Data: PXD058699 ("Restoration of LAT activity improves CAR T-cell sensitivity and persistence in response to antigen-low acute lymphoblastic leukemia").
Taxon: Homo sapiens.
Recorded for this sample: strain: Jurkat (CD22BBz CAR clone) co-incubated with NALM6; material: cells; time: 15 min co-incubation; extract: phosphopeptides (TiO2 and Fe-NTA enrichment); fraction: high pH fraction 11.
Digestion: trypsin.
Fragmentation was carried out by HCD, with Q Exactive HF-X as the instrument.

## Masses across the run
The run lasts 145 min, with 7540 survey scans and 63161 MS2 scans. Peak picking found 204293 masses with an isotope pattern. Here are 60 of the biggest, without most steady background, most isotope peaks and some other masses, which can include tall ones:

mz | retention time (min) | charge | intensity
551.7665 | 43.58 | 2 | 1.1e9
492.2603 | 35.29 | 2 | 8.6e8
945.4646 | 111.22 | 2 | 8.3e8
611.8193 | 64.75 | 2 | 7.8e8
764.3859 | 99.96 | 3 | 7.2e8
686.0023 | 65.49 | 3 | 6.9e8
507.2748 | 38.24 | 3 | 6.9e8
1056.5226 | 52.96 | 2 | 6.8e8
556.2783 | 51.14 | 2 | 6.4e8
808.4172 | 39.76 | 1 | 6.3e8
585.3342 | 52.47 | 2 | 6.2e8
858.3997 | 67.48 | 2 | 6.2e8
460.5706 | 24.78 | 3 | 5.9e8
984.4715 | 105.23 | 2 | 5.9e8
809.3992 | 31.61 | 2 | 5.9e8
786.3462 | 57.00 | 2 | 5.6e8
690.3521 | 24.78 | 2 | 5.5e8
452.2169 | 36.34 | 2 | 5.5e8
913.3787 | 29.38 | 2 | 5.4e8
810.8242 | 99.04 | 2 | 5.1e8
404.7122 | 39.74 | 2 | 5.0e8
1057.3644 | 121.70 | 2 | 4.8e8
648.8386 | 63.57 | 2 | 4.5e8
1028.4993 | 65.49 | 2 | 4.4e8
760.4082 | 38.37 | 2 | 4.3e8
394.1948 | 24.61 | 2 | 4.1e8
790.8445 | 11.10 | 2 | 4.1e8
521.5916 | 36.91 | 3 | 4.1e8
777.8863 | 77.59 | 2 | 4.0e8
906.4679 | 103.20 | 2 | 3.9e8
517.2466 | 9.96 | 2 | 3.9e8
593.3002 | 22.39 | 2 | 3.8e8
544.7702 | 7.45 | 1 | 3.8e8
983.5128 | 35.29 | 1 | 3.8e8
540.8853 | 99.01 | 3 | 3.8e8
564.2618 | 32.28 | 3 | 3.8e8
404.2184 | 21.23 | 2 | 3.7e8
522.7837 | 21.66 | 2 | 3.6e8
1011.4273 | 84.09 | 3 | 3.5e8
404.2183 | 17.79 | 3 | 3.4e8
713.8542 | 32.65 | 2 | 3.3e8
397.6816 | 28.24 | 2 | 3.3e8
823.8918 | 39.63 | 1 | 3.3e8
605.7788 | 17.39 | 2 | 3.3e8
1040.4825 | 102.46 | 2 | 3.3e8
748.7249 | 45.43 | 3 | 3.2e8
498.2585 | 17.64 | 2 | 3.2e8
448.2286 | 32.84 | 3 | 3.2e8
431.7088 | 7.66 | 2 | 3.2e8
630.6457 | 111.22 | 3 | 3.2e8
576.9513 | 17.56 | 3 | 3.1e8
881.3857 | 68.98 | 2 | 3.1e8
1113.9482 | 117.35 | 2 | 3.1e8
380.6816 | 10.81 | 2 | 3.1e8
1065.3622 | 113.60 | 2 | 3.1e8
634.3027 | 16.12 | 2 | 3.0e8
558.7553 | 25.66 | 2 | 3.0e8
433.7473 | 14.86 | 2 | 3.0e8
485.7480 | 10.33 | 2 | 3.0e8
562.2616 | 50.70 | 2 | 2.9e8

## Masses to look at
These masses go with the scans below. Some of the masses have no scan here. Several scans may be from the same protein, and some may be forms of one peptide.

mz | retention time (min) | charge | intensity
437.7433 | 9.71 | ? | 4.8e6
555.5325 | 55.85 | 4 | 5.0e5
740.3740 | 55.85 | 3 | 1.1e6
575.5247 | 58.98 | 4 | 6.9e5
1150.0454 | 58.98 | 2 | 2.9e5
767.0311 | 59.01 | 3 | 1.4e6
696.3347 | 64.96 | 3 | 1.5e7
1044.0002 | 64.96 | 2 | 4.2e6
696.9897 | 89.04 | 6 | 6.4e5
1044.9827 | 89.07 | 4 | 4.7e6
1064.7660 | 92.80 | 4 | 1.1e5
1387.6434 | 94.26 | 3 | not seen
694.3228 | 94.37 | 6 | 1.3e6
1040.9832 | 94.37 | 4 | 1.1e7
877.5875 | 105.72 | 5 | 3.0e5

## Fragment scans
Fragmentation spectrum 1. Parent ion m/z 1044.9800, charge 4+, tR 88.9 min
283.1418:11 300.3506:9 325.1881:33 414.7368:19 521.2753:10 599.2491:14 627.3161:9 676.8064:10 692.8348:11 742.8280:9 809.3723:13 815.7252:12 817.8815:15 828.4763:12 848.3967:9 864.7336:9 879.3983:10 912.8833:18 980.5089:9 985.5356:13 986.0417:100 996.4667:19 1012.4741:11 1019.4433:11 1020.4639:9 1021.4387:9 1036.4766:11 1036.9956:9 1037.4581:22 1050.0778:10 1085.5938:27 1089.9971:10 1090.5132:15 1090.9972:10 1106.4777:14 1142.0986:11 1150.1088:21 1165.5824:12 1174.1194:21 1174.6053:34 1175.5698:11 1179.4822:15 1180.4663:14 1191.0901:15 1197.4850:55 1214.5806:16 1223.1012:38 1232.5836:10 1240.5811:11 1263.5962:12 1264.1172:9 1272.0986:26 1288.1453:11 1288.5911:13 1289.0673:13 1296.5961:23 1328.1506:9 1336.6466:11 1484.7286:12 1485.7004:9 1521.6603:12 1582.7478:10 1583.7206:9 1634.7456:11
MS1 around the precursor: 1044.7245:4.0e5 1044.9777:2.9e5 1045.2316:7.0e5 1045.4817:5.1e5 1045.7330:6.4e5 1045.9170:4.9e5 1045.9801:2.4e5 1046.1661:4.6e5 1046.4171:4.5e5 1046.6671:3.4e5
Identified fragments:
- 1272.0986: y21++
- 848.3967: y21+++
- 879.3983: b8
- 1037.4581: b10 +SA
- 1197.4850: b11 +C[Carbamidomethyl]
- 599.2491: b11++
- 1521.6603: b14 +PLN
- 1634.7456: b15 +L
- 817.8815: b15++
- 1223.1012: y21-H3PO4++
- 1336.6466: y23-H3PO4++
- 1019.4433: b10-H2O
- 1179.4822: b11-H2O
- 809.3723: b15-NH3++
- 1020.4639: parent-H3PO4++++
- 325.1881: internal-PLN
Best candidate: EGPTDHLESAC[Carbamidomethyl]PLNLPLQNNHTAADM[Oxidation]YLS[Phospho]PVRS[Phospho]PKK [40%] / EGPTDHLESAC[Carbamidomethyl]PLNLPLQNNHT[Phospho]AADM[Oxidation]YLSPVRS[Phospho]PKK [5%] / EGPTDHLESAC[Carbamidomethyl]PLNLPLQNNHT[Phospho]AADM[Oxidation]YLS[Phospho]PVRSPKK [5%]
The doubt is over which residue is modified.
From: Retinoblastoma-associated protein (RB1, P06400), if the peptide is right

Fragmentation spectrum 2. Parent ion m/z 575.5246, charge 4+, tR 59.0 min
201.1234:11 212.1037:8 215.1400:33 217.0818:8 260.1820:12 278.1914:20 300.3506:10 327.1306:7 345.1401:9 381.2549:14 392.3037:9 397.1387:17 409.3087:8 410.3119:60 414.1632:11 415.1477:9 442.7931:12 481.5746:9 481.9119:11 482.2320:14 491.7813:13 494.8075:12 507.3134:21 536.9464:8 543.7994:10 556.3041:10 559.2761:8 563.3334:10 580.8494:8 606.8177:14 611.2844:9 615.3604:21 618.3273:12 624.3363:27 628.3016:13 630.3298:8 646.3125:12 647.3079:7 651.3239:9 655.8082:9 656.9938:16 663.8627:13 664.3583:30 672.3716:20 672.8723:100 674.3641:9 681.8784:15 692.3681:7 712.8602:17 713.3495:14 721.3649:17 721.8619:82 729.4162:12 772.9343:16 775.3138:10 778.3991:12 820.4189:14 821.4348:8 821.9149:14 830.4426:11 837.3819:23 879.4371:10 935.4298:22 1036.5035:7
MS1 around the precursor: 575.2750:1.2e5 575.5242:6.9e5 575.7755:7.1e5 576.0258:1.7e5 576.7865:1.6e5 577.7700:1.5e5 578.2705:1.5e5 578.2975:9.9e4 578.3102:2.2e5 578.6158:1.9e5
Identified fragments:
- 410.3119: y3 +PR[Label:13C(6)]K[Label:2H(4)]
- 491.7813: y7++
- 556.3041: y8++ +E
- 215.1400: b2 +TL
- 559.2761: b5 +QTD
- 646.3125: b6 +S
- 392.3037: y3-H2O
- 442.7931: y7-H3PO4++
- 507.3134: y8-H3PO4++
- 580.8494: y9-H3PO4++
- 664.3583: y10-H3PO4++
- 721.8619: y11-H3PO4++
- 778.3991: y12-H3PO4++
- 821.9149: y13-H3PO4++
- 879.4371: y14-H3PO4++
- 628.3016: b6-H2O
- 327.1306: internal-QTD-H2O
- 345.1401: internal-QTD
Best candidate: TLQTDSIDS[Phospho]FETQR[Label:13C(6)]T[Phospho]PR[Label:13C(6)]K[Label:2H(4)] [95%]
From: Retinoblastoma-associated protein (RB1, P06400)

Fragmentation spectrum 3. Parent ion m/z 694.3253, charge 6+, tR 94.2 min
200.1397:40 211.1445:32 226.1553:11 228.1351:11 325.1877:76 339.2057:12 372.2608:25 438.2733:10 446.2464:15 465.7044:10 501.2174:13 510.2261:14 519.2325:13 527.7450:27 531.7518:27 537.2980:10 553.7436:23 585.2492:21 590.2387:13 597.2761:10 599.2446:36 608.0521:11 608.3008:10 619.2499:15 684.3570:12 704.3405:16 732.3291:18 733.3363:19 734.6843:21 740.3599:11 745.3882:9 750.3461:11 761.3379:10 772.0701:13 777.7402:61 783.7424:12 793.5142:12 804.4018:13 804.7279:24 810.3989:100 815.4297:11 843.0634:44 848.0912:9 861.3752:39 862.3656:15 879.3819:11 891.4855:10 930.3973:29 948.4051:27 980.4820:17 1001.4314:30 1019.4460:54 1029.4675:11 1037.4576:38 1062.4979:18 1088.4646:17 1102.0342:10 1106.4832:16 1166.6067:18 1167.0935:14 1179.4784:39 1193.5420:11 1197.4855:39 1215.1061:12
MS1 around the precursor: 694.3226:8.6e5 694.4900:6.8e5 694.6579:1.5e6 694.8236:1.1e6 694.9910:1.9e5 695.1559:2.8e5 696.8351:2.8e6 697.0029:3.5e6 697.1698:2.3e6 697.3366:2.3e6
Identified fragments:
- 372.2608: y3 +PKK
- 891.4855: y7
- 446.2464: y7++
- 733.3363: y11++
- 843.0634: y21+++
- 750.3461: b7
- 879.3819: b8 +E
- 1037.4576: b10 +SA
- 519.2325: b10++
- 1197.4855: b11 +C[Carbamidomethyl]
- 599.2446: b11++
- 761.3379: b14++ +PLN
- 793.5142: y7-H3PO4
- 537.2980: y9-H3PO4++
- 684.3570: y11-H3PO4++
- 1029.4675: y17-NH3++
- 1215.1061: y21-H3PO4++
- 619.2499: b6-H2O
- 732.3291: b7-H2O
- 861.3752: b8-H2O
- 948.4051: b9-H2O
- 1019.4460: b10-H2O
- 510.2261: b10-H2O++
- 1179.4784: b11-H2O
- 590.2387: b11-H2O++
- 325.1877: internal-PLN
- 339.2057: internal-PLQ
- 438.2733: internal-PLNL
Best candidate: EGPTDHLESAC[Carbamidomethyl]PLNLPLQNNHTAADMYLS[Phospho]PVRS[Phospho]PKK [85%] / EGPTDHLESAC[Carbamidomethyl]PLNLPLQNNHTAADMY[Phospho]LSPVRS[Phospho]PKK [5%]
The doubt is over which residue is modified.
From: Retinoblastoma-associated protein (RB1, P06400)

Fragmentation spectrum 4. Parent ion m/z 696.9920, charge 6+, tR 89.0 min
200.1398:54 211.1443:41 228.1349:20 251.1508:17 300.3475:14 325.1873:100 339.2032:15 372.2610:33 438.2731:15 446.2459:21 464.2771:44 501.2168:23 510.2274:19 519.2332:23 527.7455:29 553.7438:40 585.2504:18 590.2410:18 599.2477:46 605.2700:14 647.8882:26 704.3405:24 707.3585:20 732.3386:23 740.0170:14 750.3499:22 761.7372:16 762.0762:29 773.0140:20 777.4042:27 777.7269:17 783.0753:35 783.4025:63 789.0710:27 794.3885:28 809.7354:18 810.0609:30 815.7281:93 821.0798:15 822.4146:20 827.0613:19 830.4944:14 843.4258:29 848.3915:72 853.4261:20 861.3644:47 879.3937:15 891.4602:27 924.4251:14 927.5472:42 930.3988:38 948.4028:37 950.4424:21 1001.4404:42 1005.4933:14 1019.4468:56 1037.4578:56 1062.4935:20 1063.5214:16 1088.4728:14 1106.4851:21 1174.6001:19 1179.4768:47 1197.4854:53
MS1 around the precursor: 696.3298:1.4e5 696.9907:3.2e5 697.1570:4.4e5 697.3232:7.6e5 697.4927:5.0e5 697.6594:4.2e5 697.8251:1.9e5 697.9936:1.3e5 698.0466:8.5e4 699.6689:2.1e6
Identified fragments:
- 372.2610: y3 +PKK
- 446.2459: y7++
- 848.3915: y21+++
- 750.3499: b7
- 879.3937: b8 +E
- 1037.4578: b10 +SA
- 519.2332: b10++
- 1197.4854: b11 +C[Carbamidomethyl]
- 599.2477: b11++
- 777.4042: y6-NH3
- 732.3386: b7-H2O
- 948.4028: b9-H2O
- 1019.4468: b10-H2O
- 510.2274: b10-H2O++
- 1179.4768: b11-H2O
- 590.2410: b11-H2O++
- 325.1873: internal-PLN
- 339.2032: internal-PLQ
- 438.2731: internal-PLNL
Best candidate: EGPTDHLESAC[Carbamidomethyl]PLNLPLQNNHTAADM[Oxidation]YLS[Phospho]PVRS[Phospho]PKK [25%] / EGPTDHLESAC[Carbamidomethyl]PLNLPLQNNHT[Phospho]AADM[Oxidation]YLSPVRS[Phospho]PKK [25%]
The doubt is over which residue is modified.
From: Retinoblastoma-associated protein (RB1, P06400), if the peptide is right

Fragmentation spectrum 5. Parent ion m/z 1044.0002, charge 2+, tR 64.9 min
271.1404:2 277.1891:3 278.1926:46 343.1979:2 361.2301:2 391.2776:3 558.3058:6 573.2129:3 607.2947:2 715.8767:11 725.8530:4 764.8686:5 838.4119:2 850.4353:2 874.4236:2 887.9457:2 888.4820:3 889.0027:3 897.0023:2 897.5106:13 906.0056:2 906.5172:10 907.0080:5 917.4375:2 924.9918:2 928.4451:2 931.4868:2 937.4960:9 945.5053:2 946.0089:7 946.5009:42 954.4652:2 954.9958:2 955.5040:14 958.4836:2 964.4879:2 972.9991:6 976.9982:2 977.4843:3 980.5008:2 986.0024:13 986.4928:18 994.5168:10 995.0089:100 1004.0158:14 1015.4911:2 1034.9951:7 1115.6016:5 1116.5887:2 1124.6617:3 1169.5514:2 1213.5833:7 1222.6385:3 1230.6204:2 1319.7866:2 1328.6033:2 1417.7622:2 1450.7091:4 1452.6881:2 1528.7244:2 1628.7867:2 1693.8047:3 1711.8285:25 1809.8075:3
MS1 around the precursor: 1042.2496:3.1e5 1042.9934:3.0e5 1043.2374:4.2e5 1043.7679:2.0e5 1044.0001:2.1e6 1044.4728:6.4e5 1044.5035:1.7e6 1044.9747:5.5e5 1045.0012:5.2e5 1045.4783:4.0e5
Identified fragments:
- 278.1926: y2 +PR[Label:13C(6)]
- 850.4353: y6
- 1213.5833: y9 +SFE
- 607.2947: y9++
- 1328.6033: y10 +D
- 1528.7244: y12 +SI
- 764.8686: y12++
- 343.1979: b3 +TLQ
- 874.4236: b8
- 1628.7867: b14
- 1809.8075: b15 +T[Phospho]
- 361.2301: y3-H3PO4
- 1115.6016: y9-H3PO4
- 558.3058: y9-H3PO4++
- 1230.6204: y10-H3PO4
- 715.8767: y12-H3PO4++
- 887.9457: y15-H3PO4++
- 1711.8285: b15-H3PO4
- 995.0089: parent-H3PO4++
- 1034.9951: parent-H2O++
Best candidate: TLQTDSIDSFETQR[Label:13C(6)]T[Phospho]PR[Label:13C(6)] [99%]
From: Retinoblastoma-associated protein (RB1, P06400)

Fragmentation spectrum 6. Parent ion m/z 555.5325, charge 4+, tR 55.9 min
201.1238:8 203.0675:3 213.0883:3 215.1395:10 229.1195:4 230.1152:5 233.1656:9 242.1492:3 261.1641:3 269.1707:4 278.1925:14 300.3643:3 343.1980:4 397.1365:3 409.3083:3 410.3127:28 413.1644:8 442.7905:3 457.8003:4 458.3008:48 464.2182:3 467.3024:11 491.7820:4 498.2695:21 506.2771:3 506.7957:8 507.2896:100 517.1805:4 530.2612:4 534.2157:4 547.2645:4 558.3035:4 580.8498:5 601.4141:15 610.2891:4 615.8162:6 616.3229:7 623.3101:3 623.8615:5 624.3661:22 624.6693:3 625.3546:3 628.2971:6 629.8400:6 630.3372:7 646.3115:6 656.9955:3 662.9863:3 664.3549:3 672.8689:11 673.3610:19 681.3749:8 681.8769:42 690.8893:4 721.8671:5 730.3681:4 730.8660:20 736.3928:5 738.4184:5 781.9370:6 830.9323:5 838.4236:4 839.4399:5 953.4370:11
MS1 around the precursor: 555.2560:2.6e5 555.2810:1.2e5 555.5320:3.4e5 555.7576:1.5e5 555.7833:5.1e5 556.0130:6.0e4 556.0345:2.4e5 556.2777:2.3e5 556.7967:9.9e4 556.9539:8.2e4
Relative to scan 2, this peptide measures about 79.97 Da lighter. The peaks in common include scan 2's b2, b6, y3 and y7++.
Identified fragments:
- 410.3127: y3 +PR[Label:13C(6)]K[Label:2H(4)]
- 491.7820: y7++
- 629.8400: y9++ +FE
- 673.3610: y10++ +S
- 730.8660: y11++ +D
- 830.9323: y13++ +SI
- 215.1395: b2 +TL
- 343.1980: b3 +Q
- 646.3115: b6 +TDS
- 442.7905: y7-H3PO4++
- 580.8498: y9-H3PO4++
- 624.3661: y10-H3PO4++
- 664.3549: y10-H2O++
- 681.8769: y11-H3PO4++
- 721.8671: y11-H2O++
- 738.4184: y12-H3PO4++
- 781.9370: y13-H3PO4++
- 839.4399: y14-H3PO4++
- 628.2971: b6-H2O
- 630.3372: y9++ 13C
Best candidate: TLQTDSIDSFETQR[Label:13C(6)]T[Phospho]PR[Label:13C(6)]K[Label:2H(4)] [85%] / TLQTDSIDSFET[Phospho]QR[Label:13C(6)]TPR[Label:13C(6)]K[Label:2H(4)] [10%]
The doubt is over which residue is modified.
From: Retinoblastoma-associated protein (RB1, P06400)

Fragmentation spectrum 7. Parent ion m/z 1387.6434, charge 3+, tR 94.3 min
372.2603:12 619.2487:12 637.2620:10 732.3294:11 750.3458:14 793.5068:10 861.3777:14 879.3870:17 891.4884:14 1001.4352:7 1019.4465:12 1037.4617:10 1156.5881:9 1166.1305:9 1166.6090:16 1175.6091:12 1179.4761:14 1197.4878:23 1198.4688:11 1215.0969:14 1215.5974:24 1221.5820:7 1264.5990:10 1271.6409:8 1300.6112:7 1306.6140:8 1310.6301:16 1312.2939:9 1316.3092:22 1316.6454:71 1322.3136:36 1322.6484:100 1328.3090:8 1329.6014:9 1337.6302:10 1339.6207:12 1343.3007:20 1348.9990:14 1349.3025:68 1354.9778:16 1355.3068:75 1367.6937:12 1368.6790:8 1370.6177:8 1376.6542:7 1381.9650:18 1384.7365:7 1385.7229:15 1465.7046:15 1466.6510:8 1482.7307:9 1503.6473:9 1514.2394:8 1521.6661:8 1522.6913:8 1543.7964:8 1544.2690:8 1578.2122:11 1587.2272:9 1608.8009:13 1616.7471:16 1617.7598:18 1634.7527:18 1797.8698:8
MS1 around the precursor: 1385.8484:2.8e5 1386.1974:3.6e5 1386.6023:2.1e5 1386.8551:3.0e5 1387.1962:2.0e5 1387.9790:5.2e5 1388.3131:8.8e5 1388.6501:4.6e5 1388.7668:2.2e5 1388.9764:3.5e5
Same neutral mass as scan 3, in a different charge state and at about the same time. The peaks in common include that scan's b7, b8, b10, b11, y3 and y7.
Identified fragments:
- 372.2603: y3 +PKK
- 891.4884: y7
- 1482.7307: y25++
- 637.2620: b6
- 750.3458: b7 +L
- 879.3870: b8 +E
- 1037.4617: b10 +SA
- 1197.4878: b11 +C[Carbamidomethyl]
- 1521.6661: b14 +PLN
- 1634.7527: b15 +L
- 793.5068: y7-H3PO4
- 1367.6937: y11-H3PO4
- 1215.0969: y21-H3PO4++
- 1271.6409: y22-H3PO4++
- 619.2487: b6-H2O
- 732.3294: b7-H2O
- 861.3777: b8-H2O
- 1019.4465: b10-H2O
- 1179.4761: b11-H2O
- 1503.6473: b14-H2O
- 1616.7471: b15-H2O
- 1339.6207: b25-H2O++
- 1354.9778: parent-H3PO4+++
- 1381.9650: parent-NH3+++
- 1215.5974: y21-H3PO4++ 13C
- 1617.7598: b15-H2O 13C
Best candidate: EGPTDHLESAC[Carbamidomethyl]PLNLPLQNNHTAADMYLS[Phospho]PVRS[Phospho]PKK [65%] / EGPTDHLESAC[Carbamidomethyl]PLNLPLQNNHT[Phospho]AADMYLSPVRS[Phospho]PKK [20%]
The doubt is over which residue is modified.
From: Retinoblastoma-associated protein (RB1, P06400)

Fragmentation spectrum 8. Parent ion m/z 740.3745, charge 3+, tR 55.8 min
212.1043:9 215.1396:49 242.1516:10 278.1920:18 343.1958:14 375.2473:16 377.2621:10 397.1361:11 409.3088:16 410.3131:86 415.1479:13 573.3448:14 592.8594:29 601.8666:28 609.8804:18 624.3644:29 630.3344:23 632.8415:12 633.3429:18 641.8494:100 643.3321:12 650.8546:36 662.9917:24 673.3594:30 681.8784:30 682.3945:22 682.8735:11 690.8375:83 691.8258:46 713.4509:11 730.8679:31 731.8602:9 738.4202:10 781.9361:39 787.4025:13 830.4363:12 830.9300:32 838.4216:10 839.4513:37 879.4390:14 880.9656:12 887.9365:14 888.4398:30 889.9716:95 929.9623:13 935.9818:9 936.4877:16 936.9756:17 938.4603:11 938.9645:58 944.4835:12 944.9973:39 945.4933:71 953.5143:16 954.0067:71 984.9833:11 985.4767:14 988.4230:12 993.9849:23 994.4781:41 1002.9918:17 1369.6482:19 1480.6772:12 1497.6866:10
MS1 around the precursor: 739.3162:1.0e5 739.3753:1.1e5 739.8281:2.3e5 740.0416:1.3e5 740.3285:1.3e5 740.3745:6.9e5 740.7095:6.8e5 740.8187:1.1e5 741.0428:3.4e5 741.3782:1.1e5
The same neutral mass as scan 6, in a different charge state and at about the same time. Recurring here: scan 6's b2, b3, y3, y10++, y11++ and y13++.
Identified fragments:
- 410.3131: y3 +PR[Label:13C(6)]K[Label:2H(4)]
- 673.3594: y10++
- 730.8679: y11++ +D
- 787.4025: y12++ +I
- 830.9300: y13++ +S
- 888.4398: y14++ +D
- 938.9645: y15++ +T
- 1002.9918: y16++ +Q
- 215.1396: b2 +TL
- 343.1958: b3 +Q
- 624.3644: y10-H3PO4++
- 681.8784: y11-H3PO4++
- 738.4202: y12-H3PO4++
- 781.9361: y13-H3PO4++
- 839.4513: y14-H3PO4++
- 879.4390: y14-H2O++
- 889.9716: y15-H3PO4++
- 929.9623: y15-H2O++
- 954.0067: y16-H3PO4++
- 993.9849: y16-H2O++
- 994.4781: y16-NH3++
- 242.1516: internal-LQ
Best candidate: TLQTDSIDSFETQR[Label:13C(6)]T[Phospho]PR[Label:13C(6)]K[Label:2H(4)] [80%] / TLQTDSIDS[Phospho]FETQR[Label:13C(6)]TPR[Label:13C(6)]K[Label:2H(4)] [10%]
The doubt is over which residue is modified.
From: Retinoblastoma-associated protein (RB1, P06400)

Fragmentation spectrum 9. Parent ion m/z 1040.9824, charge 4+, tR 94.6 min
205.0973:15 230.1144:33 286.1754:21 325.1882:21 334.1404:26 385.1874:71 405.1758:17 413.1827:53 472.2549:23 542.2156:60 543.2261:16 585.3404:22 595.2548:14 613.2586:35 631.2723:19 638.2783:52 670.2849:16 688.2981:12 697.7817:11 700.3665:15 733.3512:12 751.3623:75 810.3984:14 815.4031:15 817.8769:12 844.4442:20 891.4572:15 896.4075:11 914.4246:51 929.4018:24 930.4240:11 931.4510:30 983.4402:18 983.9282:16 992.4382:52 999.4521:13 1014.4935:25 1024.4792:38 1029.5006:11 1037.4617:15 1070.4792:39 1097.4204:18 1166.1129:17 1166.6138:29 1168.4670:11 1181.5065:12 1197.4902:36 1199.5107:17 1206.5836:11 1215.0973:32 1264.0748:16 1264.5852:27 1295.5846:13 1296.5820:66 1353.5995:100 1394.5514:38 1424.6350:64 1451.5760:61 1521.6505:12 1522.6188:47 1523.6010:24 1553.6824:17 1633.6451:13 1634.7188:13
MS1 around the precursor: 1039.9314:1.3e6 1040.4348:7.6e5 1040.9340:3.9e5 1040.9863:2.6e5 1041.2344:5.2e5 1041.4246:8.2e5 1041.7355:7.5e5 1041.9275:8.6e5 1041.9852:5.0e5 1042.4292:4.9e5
Identified fragments:
- 733.3512: y11++
- 1264.0748: y21++
- 1037.4617: b10
- 1197.4902: b11 +C[Carbamidomethyl]
- 1521.6505: b14 +PLN
- 1634.7188: b15 +L
- 817.8769: b15++
- 1215.0973: y21-H3PO4++
- 914.4246: b17-NH3++
- 1264.5852: y21++ 13C
Best candidate: EGPTDHLESAC[Carbamidomethyl]PLNLPLQNNHTAADMYLS[Phospho]PVRS[Phospho]PKK [35%] / EGPTDHLESAC[Carbamidomethyl]PLNLPLQNNHT[Phospho]AADMYLS[Phospho]PVRSPKK [10%] / EGPTDHLESAC[Carbamidomethyl]PLNLPLQNNHT[Phospho]AADMYLSPVRS[Phospho]PKK [5%]
The doubt is over which residue is modified.
From: Retinoblastoma-associated protein (RB1, P06400), if the peptide is right

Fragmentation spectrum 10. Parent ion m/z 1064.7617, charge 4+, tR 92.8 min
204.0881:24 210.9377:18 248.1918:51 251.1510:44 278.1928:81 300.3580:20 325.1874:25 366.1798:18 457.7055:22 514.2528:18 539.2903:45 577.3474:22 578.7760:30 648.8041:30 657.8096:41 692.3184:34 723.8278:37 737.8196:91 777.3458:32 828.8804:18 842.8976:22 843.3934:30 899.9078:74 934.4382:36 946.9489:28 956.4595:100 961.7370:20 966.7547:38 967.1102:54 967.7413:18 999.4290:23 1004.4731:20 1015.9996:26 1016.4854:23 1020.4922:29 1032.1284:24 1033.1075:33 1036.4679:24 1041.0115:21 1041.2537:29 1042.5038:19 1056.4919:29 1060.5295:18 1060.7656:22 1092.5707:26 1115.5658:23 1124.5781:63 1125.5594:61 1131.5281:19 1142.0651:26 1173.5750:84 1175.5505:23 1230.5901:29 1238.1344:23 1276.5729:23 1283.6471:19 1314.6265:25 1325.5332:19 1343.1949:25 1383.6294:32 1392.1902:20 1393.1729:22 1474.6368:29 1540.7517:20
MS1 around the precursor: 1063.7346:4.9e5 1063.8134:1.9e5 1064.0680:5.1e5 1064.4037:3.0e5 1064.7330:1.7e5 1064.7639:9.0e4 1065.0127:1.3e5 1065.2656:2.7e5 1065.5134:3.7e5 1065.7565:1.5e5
Identified fragments:
- 248.1918: y2 +PK[Label:2H(4)]
- 1283.6471: y10
- 1540.7517: y13 +AAD
- 946.9489: y16++ +NHT
- 1343.1949: y23++
- 777.3458: b7
- 457.7055: b8++ +H
- 514.2528: b9++ +L
- 578.7760: b10++ +E
- 1314.6265: b12 +SA
- 657.8096: b12++
- 1474.6368: b13 +C[Carbamidomethyl]
- 737.8196: b13++
- 842.8976: b15++ +PL
- 899.9078: b16++ +N
- 956.4595: b17++ +L
- 1125.5594: b20++ +PLQ
- 648.8041: b12-H2O++
- 1173.5750: b21-H2O++
- 1230.5901: b22-H2O++
- 251.1510: internal-HL
- 325.1874: internal-PLN
- 366.1798: internal-DHL
- 843.3934: b15++ 13C
Best candidate: DR[Label:13C(6)]EGPTDHLESAC[Carbamidomethyl]PLNLPLQNNHTAADM[Oxidation]Y[Phospho]LSPVR[Label:13C(6)]SPK[Label:2H(4)] [85%]
From: Retinoblastoma-associated protein (RB1, P06400)

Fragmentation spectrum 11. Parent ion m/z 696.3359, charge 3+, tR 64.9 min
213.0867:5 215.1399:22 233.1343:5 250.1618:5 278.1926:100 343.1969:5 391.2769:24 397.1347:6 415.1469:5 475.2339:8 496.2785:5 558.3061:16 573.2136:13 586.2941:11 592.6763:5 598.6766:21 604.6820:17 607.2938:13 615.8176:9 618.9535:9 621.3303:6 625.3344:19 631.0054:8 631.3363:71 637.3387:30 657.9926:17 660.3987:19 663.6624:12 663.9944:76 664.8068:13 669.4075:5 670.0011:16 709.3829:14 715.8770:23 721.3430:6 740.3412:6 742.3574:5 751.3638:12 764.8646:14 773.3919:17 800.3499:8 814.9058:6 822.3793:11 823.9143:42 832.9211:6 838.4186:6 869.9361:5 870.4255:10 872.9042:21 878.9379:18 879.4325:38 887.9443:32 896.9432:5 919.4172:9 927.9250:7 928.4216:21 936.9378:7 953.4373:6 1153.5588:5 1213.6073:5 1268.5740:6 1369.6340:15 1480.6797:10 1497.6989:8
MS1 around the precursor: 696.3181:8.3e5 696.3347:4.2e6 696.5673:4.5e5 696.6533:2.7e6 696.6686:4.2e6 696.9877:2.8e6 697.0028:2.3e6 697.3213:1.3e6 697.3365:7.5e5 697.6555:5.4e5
The same neutral mass as scan 5, at another charge and at about the same time. The peaks in common include scan 5's b3, y2, y9++ and y12++.
Identified fragments:
- 278.1926: y2 +PR[Label:13C(6)]
- 621.3303: y4 +R[Label:13C(6)]T[Phospho]
- 607.2938: y9++
- 664.8068: y10++ +D
- 721.3430: y11++ +I
- 764.8646: y12++ +S
- 822.3793: y13++ +D
- 872.9042: y14++ +T
- 936.9378: y15++ +Q
- 215.1399: b2 +TL
- 343.1969: b3 +Q
- 814.9058: b14++
- 558.3061: y9-H3PO4++
- 615.8176: y10-H3PO4++
- 715.8770: y12-H3PO4++
- 773.3919: y13-H3PO4++
- 823.9143: y14-H3PO4++
- 887.9443: y15-H3PO4++
- 927.9250: y15-H2O++
- 928.4216: y15-NH3++
- 742.3574: b7-NH3
Best candidate: TLQTDSIDSFETQR[Label:13C(6)]T[Phospho]PR[Label:13C(6)] [90%]
From: Retinoblastoma-associated protein (RB1, P06400)

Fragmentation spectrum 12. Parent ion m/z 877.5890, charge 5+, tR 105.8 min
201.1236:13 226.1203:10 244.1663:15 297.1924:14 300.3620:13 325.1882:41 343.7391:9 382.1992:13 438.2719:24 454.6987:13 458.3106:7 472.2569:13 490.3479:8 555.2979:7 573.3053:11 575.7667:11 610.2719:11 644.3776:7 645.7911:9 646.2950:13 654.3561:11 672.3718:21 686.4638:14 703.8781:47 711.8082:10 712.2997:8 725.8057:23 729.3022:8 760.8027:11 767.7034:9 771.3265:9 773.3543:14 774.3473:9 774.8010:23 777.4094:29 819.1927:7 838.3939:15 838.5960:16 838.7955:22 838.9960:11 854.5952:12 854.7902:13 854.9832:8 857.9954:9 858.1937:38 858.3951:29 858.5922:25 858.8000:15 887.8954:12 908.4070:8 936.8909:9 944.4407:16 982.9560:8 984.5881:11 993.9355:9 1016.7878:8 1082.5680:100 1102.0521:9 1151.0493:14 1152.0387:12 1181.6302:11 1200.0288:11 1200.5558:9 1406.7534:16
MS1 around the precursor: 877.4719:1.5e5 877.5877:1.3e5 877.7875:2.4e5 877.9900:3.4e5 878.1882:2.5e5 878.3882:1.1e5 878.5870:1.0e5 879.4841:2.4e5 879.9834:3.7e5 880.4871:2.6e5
Identified fragments:
- 244.1663: y2 +PK
- 382.1992: y6++
- 1200.0288: y20++
- 771.3265: b7
- 908.4070: b8 +H
- 454.6987: b8++
- 575.7667: b10++ +LE
- 774.8010: b13++ +S[Phospho]AC[Carbamidomethyl]
- 936.8909: b16++ +PLN
- 1151.0493: y20-H3PO4++
- 610.2719: b11-H3PO4++
- 645.7911: b12-H3PO4++
- 725.8057: b13-H3PO4++
- 774.3473: b14-H3PO4++
- 887.8954: b16-H3PO4++
- 944.4407: b17-H3PO4++
- 857.9954: parent-H3PO4^5
- 325.1882: internal-PLN
- 438.2719: internal-PLNL
- 646.2950: b12-H3PO4++ 13C
- 858.1937: parent-H3PO4^5 13C
- 858.3951: parent-H3PO4^5 13C2
- 858.5922: parent-H3PO4^5 13C3
Best candidate: DREGPTDHLES[Phospho]AC[Carbamidomethyl]PLNLPLQNNHTAADMYLS[Phospho]PVRS[Phospho]PK [65%] / DREGPTDHLES[Phospho]AC[Carbamidomethyl]PLNLPLQNNHTAADMY[Phospho]LSPVRS[Phospho]PK [10%] / DREGPTDHLES[Phospho]AC[Carbamidomethyl]PLNLPLQNNHT[Phospho]AADMYLSPVRS[Phospho]PK [10%]
The doubt is over which residue is modified.
From: Retinoblastoma-associated protein (RB1, P06400)

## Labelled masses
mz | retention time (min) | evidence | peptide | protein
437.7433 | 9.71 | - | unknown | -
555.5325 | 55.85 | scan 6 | TLQTDSIDSFETQR[Label:13C(6)]T[Phospho]PR[Label:13C(6)]K[Label:2H(4)] (site uncertain) | RB1
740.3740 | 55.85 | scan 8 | TLQTDSIDSFETQR[Label:13C(6)]T[Phospho]PR[Label:13C(6)]K[Label:2H(4)] (site uncertain) | RB1
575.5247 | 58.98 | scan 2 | TLQTDSIDS[Phospho]FETQR[Label:13C(6)]T[Phospho]PR[Label:13C(6)]K[Label:2H(4)] | RB1
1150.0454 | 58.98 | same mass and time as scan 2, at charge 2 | TLQTDSIDS[Phospho]FETQR[Label:13C(6)]T[Phospho]PR[Label:13C(6)]K[Label:2H(4)] | RB1
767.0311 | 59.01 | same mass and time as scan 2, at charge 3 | TLQTDSIDS[Phospho]FETQR[Label:13C(6)]T[Phospho]PR[Label:13C(6)]K[Label:2H(4)] | RB1
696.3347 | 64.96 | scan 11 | TLQTDSIDSFETQR[Label:13C(6)]T[Phospho]PR[Label:13C(6)] | RB1
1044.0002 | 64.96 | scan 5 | TLQTDSIDSFETQR[Label:13C(6)]T[Phospho]PR[Label:13C(6)] | RB1
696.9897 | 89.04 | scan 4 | EGPTDHLESAC[Carbamidomethyl]PLNLPLQNNHTAADM[Oxidation]YLS[Phospho]PVRS[Phospho]PKK (only a guess) | RB1, if the peptide is right
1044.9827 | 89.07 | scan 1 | EGPTDHLESAC[Carbamidomethyl]PLNLPLQNNHTAADM[Oxidation]YLS[Phospho]PVRS[Phospho]PKK (only a guess) | RB1, if the peptide is right
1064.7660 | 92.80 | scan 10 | DR[Label:13C(6)]EGPTDHLESAC[Carbamidomethyl]PLNLPLQNNHTAADM[Oxidation]Y[Phospho]LSPVR[Label:13C(6)]SPK[Label:2H(4)] | RB1
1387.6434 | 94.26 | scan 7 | EGPTDHLESAC[Carbamidomethyl]PLNLPLQNNHTAADMYLS[Phospho]PVRS[Phospho]PKK (site uncertain) | RB1
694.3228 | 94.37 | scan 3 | EGPTDHLESAC[Carbamidomethyl]PLNLPLQNNHTAADMYLS[Phospho]PVRS[Phospho]PKK (site uncertain) | RB1
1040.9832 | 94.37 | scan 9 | EGPTDHLESAC[Carbamidomethyl]PLNLPLQNNHTAADMYLS[Phospho]PVRS[Phospho]PKK (only a guess) | RB1, if the peptide is right
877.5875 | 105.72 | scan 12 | DREGPTDHLES[Phospho]AC[Carbamidomethyl]PLNLPLQNNHTAADMYLS[Phospho]PVRS[Phospho]PK (site uncertain) | RB1

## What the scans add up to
- Scans 2, 3, 5, 6, 7, 8, 10, 11 and 12: 4 peptides of Retinoblastoma-associated protein (RB1, P06400). These scans cover residues 342-359 and 578-615 of its 928 residues. Scans 1, 4 and 9 may belong here too.